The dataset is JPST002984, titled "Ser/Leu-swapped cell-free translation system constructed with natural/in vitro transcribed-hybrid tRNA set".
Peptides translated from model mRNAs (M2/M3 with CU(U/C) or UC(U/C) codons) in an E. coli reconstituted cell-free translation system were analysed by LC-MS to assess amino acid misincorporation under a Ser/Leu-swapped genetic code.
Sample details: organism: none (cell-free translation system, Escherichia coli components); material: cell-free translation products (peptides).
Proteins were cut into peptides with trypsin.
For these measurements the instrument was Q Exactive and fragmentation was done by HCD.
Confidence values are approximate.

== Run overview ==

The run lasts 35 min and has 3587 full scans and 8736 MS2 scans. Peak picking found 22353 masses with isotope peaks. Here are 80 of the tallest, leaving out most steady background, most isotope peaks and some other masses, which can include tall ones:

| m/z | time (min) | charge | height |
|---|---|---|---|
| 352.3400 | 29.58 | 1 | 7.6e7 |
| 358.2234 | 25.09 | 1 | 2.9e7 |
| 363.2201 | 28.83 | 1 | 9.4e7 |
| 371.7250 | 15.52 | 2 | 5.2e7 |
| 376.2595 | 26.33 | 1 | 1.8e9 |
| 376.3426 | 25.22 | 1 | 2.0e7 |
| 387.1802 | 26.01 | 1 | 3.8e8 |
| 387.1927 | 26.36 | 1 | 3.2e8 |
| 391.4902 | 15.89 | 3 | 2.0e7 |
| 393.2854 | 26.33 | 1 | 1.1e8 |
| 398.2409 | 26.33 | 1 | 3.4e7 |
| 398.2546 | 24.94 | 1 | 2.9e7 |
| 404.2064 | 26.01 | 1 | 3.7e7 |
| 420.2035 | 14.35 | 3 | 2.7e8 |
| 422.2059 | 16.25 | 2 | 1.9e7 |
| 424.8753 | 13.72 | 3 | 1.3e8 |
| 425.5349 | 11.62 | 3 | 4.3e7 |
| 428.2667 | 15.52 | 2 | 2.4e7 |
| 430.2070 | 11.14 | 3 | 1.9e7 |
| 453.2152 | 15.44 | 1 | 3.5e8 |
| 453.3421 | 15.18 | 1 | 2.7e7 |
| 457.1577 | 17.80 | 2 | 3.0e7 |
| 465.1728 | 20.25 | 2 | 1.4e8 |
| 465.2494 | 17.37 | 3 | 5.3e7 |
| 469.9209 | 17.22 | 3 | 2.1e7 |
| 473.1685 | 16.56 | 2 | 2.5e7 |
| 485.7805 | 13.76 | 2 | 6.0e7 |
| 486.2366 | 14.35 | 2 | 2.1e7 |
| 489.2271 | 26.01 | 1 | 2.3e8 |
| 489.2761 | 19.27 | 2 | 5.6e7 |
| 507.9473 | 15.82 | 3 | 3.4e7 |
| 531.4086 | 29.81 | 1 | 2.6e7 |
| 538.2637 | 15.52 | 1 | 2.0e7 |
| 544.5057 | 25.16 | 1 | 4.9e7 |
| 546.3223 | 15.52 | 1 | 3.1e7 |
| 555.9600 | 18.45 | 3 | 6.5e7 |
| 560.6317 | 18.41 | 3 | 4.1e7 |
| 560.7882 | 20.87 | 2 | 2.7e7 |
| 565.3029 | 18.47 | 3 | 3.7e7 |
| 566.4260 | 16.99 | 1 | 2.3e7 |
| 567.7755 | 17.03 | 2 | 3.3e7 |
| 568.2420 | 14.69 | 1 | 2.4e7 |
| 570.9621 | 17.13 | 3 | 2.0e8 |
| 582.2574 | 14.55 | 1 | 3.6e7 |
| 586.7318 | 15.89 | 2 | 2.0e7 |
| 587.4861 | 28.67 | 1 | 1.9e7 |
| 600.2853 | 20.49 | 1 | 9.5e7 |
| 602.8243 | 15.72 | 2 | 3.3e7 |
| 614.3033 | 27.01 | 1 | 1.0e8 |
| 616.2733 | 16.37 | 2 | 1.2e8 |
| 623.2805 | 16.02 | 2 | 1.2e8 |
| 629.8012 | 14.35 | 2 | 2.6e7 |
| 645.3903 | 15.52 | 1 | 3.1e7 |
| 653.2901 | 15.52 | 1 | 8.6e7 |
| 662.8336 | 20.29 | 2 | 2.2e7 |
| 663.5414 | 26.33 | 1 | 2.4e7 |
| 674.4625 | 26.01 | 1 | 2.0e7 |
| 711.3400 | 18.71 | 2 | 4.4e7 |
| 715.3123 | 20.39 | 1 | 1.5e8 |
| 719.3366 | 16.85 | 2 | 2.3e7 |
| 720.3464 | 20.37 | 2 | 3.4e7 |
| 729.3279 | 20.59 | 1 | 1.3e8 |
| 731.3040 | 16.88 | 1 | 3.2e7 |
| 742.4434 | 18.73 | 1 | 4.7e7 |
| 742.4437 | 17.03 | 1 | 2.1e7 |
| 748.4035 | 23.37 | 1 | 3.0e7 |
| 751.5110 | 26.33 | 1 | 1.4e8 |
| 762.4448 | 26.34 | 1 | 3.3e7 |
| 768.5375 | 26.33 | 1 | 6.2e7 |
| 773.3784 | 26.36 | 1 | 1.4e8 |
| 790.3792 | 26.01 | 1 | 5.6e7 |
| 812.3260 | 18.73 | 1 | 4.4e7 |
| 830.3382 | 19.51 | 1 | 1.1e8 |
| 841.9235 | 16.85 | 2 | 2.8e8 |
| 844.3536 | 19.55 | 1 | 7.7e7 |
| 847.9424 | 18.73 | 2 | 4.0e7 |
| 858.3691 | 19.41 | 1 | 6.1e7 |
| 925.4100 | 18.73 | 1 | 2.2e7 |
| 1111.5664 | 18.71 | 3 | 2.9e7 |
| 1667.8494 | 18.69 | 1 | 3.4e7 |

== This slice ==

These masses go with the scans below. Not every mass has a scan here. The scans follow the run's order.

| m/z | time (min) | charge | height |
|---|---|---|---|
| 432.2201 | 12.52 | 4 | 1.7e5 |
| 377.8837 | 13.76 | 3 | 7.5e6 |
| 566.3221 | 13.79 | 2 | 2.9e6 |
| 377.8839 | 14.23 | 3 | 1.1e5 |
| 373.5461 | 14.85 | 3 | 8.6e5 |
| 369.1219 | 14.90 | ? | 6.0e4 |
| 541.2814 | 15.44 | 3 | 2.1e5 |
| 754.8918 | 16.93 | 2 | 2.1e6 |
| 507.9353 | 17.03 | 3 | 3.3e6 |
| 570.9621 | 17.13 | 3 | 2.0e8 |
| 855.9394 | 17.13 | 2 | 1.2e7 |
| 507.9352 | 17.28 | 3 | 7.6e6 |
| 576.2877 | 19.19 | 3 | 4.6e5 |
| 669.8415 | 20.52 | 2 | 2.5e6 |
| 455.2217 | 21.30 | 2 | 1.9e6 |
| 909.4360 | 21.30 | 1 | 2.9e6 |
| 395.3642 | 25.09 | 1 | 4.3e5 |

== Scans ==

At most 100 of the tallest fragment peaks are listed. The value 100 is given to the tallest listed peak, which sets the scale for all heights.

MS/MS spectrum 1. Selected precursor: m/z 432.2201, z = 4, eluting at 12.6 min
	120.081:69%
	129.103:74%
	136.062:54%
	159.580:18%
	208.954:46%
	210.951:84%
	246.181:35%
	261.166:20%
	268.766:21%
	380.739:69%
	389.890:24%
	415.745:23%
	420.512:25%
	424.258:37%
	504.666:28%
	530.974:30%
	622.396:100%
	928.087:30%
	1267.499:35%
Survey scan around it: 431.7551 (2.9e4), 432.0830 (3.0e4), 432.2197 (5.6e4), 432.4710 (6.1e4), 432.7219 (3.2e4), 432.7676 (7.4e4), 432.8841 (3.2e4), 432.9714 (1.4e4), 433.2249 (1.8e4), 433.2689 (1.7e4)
Peptide call: KFDFDQDSPVGKDVK at M+1 (prob. 0.45); else anything else (prob. 0.55)
Peak assignments: 120.08 -> immonium F, 129.10 -> y1-H2O, 246.18 -> y2

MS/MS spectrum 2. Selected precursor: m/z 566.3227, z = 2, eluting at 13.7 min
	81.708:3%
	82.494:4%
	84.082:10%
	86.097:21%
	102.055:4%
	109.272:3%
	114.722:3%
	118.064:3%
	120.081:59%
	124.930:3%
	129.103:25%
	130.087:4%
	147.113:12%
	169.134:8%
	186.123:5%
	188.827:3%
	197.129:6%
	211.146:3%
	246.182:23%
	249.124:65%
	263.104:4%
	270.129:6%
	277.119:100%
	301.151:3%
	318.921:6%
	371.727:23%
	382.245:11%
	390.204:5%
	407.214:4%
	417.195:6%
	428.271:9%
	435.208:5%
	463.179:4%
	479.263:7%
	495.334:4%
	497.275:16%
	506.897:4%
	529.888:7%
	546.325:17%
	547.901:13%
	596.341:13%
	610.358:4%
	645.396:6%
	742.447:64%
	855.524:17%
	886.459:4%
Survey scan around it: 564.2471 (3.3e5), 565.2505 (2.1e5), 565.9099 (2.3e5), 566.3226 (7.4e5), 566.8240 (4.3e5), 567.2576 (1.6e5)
Peptide call: unidentified

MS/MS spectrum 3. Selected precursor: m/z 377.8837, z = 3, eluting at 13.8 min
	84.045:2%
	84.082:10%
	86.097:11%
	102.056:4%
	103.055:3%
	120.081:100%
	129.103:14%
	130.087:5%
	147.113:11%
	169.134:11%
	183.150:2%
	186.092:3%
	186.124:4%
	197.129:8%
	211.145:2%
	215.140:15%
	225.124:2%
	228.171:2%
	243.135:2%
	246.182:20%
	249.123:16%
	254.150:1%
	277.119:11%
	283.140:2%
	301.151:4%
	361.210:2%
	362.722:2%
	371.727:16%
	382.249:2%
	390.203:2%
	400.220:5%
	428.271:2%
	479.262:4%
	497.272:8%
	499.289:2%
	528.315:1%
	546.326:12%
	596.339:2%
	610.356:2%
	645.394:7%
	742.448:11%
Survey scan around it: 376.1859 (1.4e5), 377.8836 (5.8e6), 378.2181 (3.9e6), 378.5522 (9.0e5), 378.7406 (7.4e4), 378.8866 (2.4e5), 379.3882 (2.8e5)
Peptide call: no peptide assigned

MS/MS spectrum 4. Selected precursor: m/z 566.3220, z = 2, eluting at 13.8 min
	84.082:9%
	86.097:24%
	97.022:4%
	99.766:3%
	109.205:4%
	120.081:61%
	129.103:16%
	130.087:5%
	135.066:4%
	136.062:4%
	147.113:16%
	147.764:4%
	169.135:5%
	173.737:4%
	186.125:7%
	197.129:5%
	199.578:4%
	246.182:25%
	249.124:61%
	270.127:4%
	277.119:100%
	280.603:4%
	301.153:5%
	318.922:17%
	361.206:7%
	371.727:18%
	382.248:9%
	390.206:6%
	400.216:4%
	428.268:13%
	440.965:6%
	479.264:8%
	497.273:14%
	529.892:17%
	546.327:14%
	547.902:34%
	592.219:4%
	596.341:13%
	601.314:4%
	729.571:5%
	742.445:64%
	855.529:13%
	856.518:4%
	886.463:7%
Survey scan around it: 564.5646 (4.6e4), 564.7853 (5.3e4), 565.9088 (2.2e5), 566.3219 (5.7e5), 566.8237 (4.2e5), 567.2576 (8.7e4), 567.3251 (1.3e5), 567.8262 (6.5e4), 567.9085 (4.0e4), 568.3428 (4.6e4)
Peptide call: no reliable match

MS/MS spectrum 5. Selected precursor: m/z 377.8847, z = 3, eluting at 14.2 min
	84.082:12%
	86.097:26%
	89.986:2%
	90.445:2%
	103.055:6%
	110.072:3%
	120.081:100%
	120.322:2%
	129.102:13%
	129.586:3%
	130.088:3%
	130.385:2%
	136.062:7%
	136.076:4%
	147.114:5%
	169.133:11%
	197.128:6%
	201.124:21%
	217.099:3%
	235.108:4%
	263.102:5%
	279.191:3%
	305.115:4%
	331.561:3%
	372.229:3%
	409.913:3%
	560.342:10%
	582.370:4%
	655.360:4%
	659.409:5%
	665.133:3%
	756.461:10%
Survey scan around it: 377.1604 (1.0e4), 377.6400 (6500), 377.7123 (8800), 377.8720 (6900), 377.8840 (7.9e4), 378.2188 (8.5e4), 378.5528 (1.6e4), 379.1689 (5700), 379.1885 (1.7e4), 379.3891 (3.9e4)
Peptide call: FDLPVGKD[+14.0157]VK (prob. 0.75); else FDLPVGK[+14.0157]DVK (prob. 0.15)
Positional isomers that this scan does not fully resolve.
Peak assignments, assuming the first: 84.08 -> immonium K-NH3, 86.10 -> immonium L/I, 120.08 -> immonium F, 129.10 -> y1-H2O, 130.09 -> y1-NH3, 147.11 -> y1, 169.13 -> int. PV-CO, 197.13 -> int. PV, 235.11 -> a2, 263.10 -> b2, 560.34 -> y5, 659.41 -> y6, 756.46 -> y7

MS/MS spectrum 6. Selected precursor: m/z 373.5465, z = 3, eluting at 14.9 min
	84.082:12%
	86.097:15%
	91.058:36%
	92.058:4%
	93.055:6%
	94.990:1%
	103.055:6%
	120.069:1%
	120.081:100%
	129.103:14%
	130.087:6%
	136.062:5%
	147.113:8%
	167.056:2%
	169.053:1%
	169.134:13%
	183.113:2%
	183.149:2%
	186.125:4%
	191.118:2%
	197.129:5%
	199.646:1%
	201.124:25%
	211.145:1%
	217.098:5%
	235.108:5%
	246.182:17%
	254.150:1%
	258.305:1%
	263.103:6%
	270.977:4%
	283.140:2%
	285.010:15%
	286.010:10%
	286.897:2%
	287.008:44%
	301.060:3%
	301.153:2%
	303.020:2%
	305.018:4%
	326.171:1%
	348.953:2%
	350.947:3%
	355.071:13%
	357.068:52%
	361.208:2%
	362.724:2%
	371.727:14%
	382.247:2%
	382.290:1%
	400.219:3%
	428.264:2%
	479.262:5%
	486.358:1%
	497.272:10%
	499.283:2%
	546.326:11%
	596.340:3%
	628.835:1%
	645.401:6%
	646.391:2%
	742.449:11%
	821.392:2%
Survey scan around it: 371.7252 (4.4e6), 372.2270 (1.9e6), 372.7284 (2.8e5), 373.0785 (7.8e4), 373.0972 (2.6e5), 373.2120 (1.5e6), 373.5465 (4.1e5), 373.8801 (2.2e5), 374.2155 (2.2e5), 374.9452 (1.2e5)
Peptide call: FDLPVGKDVK at M+1 (prob. 0.99)
Peak assignments: 84.08 -> immonium K-NH3, 86.10 -> immonium L/I, 120.08 -> immonium F, 129.10 -> y1-H2O, 130.09 -> y1-NH3, 147.11 -> y1, 235.11 -> a2, 246.18 -> y2, 254.15 -> int. PVG, 263.10 -> b2, 301.15 -> int. GKD, 326.17 -> int. DLP, 361.21 -> y3, 362.72 -> y7-H2O^2+, 371.73 -> y7^2+, 382.25 -> int. PVGK, 400.22 -> int. VGKD, 428.26 -> y8^2+, 497.27 -> int. PVGKD, 546.33 -> y5, 596.34 -> int. PVGKDV, 645.40 -> y6, 742.45 -> y7

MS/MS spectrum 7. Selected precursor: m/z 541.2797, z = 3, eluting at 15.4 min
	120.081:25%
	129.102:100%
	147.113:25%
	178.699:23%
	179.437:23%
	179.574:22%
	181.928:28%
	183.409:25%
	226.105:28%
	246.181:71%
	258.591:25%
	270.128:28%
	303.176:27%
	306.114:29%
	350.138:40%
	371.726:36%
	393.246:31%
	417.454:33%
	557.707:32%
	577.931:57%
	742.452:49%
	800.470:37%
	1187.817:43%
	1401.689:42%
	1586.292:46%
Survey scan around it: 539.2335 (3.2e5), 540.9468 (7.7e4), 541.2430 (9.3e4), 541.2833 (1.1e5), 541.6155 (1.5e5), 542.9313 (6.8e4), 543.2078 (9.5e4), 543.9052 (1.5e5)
Peptide call: KFDFDHSPVGKDVK at M+3 (prob. 0.60); else anything else (prob. 0.40)
Peak assignments: 120.08 -> immonium F, 129.10 -> y1-H2O, 147.11 -> y1, 246.18 -> y2, 371.73 -> y7^2+, 742.45 -> y7

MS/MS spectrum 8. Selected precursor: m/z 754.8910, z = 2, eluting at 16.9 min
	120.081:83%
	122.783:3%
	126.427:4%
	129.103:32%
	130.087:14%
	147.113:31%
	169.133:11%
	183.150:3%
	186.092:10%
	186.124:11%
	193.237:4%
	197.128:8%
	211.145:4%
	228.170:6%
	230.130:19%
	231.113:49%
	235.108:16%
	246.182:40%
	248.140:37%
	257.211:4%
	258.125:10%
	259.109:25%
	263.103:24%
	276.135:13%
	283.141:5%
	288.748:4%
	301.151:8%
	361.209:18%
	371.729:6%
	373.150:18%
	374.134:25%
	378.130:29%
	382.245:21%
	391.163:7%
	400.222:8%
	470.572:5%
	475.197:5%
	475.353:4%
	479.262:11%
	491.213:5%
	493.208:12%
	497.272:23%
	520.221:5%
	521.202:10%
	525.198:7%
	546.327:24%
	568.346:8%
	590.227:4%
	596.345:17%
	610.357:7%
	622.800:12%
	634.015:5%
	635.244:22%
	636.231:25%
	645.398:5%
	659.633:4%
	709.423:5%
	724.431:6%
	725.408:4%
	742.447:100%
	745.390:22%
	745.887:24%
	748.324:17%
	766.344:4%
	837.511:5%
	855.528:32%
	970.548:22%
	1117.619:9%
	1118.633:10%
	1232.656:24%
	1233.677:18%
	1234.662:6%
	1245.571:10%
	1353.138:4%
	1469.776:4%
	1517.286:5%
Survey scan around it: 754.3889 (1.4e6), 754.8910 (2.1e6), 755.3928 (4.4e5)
Peptide call: FDFDQLPVGKDVK at M+1 (prob. 0.85); else FDFDELPVGKDVK (prob. 0.15)
Different peptides fit this precursor.
Peak assignments, assuming the first: 120.08 -> immonium F, 129.10 -> y1-H2O, 130.09 -> y1-NH3, 147.11 -> y1, 169.13 -> int. PV-CO, 183.15 -> int. LP-CO, 186.12 -> int. GK, 197.13 -> int. PV, 211.15 -> int. LP, 228.17 -> y2-H2O, 235.11 -> a2, 246.18 -> y2, 263.10 -> b2, 301.15 -> int. GKD, 361.21 -> y3, 371.73 -> y7^2+, 378.13 -> int. DFD, 382.25 -> int. PVGK, 391.16 -> int. FDQ, 400.22 -> int. VGKD, 497.27 -> int. PVGKD, 525.20 -> b4, 546.33 -> y5, 596.35 -> int. PVGKDV, 622.80 -> b11-H2O^2+, 635.24 -> b5-H2O, 636.23 -> b5-NH3, 645.40 -> y6, 724.43 -> y7-H2O, 742.45 -> y7, 745.39 -> p-H2O^2+, 745.89 -> p-NH3^2+, 748.32 -> b6-H2O, 766.34 -> b6, 855.53 -> y8, 1245.57 -> b11-NH3

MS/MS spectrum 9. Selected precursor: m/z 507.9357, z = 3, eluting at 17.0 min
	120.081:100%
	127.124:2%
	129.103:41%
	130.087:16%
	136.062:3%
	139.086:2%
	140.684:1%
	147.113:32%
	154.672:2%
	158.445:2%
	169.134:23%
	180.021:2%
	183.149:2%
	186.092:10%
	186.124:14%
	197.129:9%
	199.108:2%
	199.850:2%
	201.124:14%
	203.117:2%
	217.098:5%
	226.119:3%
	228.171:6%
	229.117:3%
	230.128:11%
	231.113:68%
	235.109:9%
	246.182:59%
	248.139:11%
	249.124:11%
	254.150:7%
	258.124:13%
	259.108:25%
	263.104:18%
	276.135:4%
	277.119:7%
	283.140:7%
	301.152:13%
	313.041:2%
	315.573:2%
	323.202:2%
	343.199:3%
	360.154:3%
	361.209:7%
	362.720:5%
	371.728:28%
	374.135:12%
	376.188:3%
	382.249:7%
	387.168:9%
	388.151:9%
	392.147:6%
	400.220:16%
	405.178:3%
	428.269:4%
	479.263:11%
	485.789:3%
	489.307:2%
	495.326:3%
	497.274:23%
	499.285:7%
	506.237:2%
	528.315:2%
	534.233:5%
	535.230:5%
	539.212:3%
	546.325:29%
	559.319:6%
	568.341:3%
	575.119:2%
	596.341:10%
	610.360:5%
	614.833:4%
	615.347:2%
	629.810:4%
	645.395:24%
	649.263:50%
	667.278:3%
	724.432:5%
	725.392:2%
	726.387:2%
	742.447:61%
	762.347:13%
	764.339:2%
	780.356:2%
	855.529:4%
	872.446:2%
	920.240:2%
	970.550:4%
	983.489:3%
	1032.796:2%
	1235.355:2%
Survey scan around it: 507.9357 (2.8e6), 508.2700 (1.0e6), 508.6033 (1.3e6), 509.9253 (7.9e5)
Peptide call: no reliable match

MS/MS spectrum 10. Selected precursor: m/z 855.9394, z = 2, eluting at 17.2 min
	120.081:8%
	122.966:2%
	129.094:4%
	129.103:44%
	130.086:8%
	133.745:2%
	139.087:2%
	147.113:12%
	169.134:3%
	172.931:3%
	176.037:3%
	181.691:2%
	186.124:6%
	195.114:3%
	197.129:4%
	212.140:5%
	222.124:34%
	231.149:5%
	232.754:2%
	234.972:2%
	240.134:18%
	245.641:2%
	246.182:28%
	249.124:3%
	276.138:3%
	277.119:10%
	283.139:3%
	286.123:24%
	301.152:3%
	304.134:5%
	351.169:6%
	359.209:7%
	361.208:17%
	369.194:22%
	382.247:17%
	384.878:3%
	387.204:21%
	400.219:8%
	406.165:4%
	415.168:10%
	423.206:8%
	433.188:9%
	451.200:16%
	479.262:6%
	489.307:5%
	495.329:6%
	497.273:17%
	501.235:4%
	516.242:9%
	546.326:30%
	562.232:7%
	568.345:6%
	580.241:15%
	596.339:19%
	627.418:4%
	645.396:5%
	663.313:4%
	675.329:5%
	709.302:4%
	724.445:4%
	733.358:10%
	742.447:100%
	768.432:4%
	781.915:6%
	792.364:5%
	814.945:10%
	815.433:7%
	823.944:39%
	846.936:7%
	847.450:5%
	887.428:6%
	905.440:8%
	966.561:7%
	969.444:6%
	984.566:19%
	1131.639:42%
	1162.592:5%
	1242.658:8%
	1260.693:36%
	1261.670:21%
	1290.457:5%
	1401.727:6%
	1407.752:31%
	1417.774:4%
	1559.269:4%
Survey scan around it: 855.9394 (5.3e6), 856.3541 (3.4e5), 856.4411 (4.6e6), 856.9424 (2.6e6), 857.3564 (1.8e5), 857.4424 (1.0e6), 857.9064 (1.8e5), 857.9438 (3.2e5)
Peptide call: KFDFDSDLPVGKDVK at M+1 (prob. 0.65); else KFDFDLDSPVGKDVK at M+1 (prob. 0.20); else anything else (prob. 0.15)
Different peptides fit this precursor.
Peak assignments, assuming the first: 120.08 -> immonium F, 129.10 -> y1-H2O, 130.09 -> y1-NH3, 147.11 -> y1, 246.18 -> y2, 301.15 -> int. GKD, 361.21 -> y3, 382.25 -> int. PVGK, 400.22 -> int. VGKD, 489.31 -> y4, 497.27 -> int. PVGKD, 546.33 -> y5, 596.34 -> int. PVGKDV, 645.40 -> y6, 742.45 -> y7, 846.94 -> p-NH3^2+

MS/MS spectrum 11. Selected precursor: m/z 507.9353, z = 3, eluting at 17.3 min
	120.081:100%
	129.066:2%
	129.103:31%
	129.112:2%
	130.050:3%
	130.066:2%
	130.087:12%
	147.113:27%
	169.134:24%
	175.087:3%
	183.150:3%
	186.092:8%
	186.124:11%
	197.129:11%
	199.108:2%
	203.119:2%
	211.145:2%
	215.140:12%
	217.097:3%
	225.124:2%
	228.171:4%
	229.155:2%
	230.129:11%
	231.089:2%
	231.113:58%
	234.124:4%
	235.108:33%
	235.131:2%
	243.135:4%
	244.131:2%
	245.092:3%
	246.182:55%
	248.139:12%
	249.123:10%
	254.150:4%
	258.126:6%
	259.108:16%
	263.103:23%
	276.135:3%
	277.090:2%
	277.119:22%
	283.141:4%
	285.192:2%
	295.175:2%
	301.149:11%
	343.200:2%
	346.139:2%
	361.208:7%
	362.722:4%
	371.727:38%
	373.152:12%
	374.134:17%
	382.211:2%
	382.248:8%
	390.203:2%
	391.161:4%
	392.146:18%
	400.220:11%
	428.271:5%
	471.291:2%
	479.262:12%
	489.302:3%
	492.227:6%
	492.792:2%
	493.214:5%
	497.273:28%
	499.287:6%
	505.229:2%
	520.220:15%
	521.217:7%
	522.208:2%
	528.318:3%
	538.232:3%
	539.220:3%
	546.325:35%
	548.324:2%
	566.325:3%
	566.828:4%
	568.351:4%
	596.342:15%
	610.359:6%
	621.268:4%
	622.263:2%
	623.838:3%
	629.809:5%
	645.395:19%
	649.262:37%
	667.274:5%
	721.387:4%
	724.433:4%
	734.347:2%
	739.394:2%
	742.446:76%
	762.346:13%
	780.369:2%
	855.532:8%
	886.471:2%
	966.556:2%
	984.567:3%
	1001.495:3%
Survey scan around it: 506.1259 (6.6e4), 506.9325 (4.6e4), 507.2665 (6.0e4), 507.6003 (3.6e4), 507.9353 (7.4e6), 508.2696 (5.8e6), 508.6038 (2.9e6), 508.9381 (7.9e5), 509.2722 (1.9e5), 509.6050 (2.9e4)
Peptide call: no reliable match

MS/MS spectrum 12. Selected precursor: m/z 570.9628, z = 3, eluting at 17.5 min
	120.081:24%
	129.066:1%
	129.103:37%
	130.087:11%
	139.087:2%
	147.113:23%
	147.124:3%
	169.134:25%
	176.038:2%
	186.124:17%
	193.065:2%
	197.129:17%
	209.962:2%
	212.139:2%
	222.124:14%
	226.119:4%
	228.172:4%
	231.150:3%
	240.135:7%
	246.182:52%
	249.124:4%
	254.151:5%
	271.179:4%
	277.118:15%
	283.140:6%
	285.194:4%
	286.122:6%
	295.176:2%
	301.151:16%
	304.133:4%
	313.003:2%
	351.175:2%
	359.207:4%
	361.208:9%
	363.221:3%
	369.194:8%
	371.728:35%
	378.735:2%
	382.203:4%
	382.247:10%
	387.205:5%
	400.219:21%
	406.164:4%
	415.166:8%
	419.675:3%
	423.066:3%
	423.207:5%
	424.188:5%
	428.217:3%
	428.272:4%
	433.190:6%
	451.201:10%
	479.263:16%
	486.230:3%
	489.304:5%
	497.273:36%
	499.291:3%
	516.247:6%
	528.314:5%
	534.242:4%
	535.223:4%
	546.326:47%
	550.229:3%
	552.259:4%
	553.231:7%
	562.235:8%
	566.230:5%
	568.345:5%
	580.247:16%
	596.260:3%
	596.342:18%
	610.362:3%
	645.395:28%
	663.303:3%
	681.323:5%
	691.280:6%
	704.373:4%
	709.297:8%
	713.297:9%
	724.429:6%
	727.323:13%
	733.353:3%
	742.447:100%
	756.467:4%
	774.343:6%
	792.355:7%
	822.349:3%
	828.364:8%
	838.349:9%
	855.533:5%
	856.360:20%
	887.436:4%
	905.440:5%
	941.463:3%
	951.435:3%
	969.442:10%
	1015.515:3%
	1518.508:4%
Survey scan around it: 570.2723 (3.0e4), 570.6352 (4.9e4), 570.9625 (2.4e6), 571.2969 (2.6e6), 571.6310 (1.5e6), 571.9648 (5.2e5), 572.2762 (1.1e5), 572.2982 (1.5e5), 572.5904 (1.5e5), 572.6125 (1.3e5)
Peptide call: KFDFDSDLPVGKDVK at M+1 (prob. 0.90)
Peak assignments: 120.08 -> immonium F, 129.10 -> y1-H2O, 130.09 -> y1-NH3, 147.11 -> y1, 228.17 -> y2-H2O, 246.18 -> y2, 254.15 -> int. PVG, 285.19 -> int. VGK, 301.15 -> int. GKD, 361.21 -> y3, 371.73 -> y7^2+, 382.25 -> int. PVGK, 400.22 -> int. VGKD, 428.27 -> y8^2+, 489.30 -> y4, 497.27 -> int. PVGKD, 528.31 -> y5-H2O, 546.33 -> y5, 596.34 -> int. PVGKDV, 645.40 -> y6, 742.45 -> y7, 855.53 -> y8

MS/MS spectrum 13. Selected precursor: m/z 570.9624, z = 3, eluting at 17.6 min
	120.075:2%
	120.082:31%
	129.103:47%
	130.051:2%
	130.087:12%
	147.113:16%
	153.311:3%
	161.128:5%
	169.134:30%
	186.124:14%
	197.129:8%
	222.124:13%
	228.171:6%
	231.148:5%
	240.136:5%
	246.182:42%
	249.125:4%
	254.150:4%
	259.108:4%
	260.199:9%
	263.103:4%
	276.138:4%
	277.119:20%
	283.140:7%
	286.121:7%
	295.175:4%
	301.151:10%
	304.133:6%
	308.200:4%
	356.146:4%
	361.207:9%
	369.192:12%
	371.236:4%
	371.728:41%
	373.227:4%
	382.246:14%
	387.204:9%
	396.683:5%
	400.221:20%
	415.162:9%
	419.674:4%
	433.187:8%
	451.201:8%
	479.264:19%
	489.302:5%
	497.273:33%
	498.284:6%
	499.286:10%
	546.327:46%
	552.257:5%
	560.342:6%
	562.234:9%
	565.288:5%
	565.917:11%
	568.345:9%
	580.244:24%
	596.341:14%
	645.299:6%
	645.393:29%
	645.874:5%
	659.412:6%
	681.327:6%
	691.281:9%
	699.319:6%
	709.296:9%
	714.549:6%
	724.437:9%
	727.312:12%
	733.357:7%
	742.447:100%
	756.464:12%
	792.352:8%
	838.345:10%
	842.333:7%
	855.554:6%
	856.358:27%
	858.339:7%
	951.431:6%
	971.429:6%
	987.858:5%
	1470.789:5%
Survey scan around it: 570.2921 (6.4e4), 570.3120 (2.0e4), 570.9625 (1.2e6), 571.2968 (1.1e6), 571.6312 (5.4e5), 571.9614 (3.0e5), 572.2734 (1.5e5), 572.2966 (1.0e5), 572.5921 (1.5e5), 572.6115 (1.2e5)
Peptide call: KFDFDSDLPVGKDVK at M+1 (prob. 0.80); else KFDFDLDSPVGKDVK at M+1 (prob. 0.10)
Different peptides fit this precursor.
Peak assignments, assuming the first: 120.08 -> immonium F, 129.10 -> y1-H2O, 130.09 -> y1-NH3, 147.11 -> y1, 228.17 -> y2-H2O, 246.18 -> y2, 254.15 -> int. PVG, 301.15 -> int. GKD, 361.21 -> y3, 371.73 -> y7^2+, 382.25 -> int. PVGK, 400.22 -> int. VGKD, 489.30 -> y4, 497.27 -> int. PVGKD, 546.33 -> y5, 596.34 -> int. PVGKDV, 645.39 -> y6, 724.44 -> y7-H2O, 742.45 -> y7

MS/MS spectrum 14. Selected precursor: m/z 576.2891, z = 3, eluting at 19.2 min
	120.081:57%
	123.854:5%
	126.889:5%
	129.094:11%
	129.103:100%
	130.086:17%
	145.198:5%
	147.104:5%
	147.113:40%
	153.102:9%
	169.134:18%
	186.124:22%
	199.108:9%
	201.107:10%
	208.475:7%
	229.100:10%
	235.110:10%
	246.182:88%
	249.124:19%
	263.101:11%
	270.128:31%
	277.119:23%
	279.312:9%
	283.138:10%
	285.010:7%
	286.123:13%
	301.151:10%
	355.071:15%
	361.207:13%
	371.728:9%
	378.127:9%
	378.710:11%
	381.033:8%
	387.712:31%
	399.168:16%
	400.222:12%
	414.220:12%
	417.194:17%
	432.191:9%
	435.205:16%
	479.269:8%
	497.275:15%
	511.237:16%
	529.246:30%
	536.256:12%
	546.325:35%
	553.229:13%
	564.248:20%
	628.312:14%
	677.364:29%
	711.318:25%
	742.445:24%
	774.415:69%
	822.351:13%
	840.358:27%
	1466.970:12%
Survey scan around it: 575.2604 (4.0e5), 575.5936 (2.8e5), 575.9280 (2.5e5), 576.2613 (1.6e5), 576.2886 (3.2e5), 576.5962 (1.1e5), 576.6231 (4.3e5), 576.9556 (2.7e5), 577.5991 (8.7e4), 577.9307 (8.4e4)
Peptide call: MKFDFDNSPVGKDVK (prob. 0.80); else KFDFDQDSPVGKDVK at M+2 (prob. 0.10); else anything else (prob. 0.10)
Different peptides fit this precursor.
Peak assignments, assuming the first: 120.08 -> immonium F, 129.10 -> y1-H2O, 130.09 -> y1-NH3, 147.11 -> y1, 246.18 -> y2, 301.15 -> int. GKD, 361.21 -> y3, 371.73 -> y7^2+, 378.13 -> int. DFD, 400.22 -> int. VGKD, 497.28 -> int. PVGKD, 546.33 -> y5, 742.45 -> y7

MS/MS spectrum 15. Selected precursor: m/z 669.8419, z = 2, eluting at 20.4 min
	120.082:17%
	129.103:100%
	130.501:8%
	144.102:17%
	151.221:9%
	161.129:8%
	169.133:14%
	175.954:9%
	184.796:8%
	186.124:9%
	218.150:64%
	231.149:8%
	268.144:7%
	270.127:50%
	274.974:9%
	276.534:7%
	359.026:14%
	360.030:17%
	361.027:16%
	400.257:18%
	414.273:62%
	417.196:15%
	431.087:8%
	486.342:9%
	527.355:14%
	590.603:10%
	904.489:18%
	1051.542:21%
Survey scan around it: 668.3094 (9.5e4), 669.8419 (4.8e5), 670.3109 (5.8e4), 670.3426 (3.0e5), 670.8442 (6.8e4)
Peptide call: KFDFDGDLPVGK at M+1 (prob. 0.60); else anything else (prob. 0.40)
Peak assignments: 120.08 -> immonium F, 129.10 -> y1-H2O, 186.12 -> y2-H2O, 400.26 -> y4

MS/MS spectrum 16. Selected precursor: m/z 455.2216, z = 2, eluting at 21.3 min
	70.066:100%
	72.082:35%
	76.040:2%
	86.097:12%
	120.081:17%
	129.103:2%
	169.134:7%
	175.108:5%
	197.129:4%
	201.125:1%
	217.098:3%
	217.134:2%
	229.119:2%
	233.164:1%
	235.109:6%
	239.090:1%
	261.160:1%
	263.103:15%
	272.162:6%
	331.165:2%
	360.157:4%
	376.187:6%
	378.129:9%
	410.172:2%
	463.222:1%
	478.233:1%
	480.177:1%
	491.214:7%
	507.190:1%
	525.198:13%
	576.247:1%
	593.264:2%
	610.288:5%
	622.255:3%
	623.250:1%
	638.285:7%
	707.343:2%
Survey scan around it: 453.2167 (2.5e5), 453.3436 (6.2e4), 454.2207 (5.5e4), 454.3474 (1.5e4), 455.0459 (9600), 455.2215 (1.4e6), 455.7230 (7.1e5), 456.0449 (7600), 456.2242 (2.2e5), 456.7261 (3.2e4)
Peptide call: FDFDLPVG (prob. 0.99)
Peak assignments: 70.07 -> immonium P, 72.08 -> immonium V, 76.04 -> y1, 86.10 -> immonium L/I, 120.08 -> immonium F, 169.13 -> int. PV-CO, 175.11 -> y2, 197.13 -> int. PV, 201.13 -> int. DL-CO, 229.12 -> int. DL, 235.11 -> a2, 263.10 -> b2, 272.16 -> y3, 376.19 -> int. FDL, 378.13 -> int. DFD, 410.17 -> b3, 491.21 -> int. DFDL, 507.19 -> b4-H2O, 525.20 -> b4, 610.29 -> a5, 638.29 -> b5

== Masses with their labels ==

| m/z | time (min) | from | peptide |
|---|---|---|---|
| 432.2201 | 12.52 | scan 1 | KFDFDQDSPVGKDVK at M+1 (only a guess) |
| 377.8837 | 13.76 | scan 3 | no label |
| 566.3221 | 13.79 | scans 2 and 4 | no label |
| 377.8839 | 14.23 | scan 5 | FDLPVGKD[+14.0157]VK (site uncertain) |
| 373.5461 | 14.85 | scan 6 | FDLPVGKDVK at M+1 |
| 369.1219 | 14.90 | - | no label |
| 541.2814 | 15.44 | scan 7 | KFDFDHSPVGKDVK at M+3 (uncertain) |
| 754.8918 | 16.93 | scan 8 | FDFDQLPVGKDVK at M+1 |
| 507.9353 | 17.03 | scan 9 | no label |
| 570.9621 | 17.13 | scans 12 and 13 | KFDFDSDLPVGKDVK at M+1 |
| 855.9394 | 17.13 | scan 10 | KFDFDSDLPVGKDVK at M+1 (uncertain) |
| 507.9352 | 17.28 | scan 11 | no label |
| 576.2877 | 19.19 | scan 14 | MKFDFDNSPVGKDVK (uncertain) |
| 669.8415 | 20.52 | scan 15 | KFDFDGDLPVGK at M+1 (uncertain) |
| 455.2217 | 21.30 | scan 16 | FDFDLPVG |
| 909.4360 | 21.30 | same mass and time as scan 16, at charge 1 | FDFDLPVG |
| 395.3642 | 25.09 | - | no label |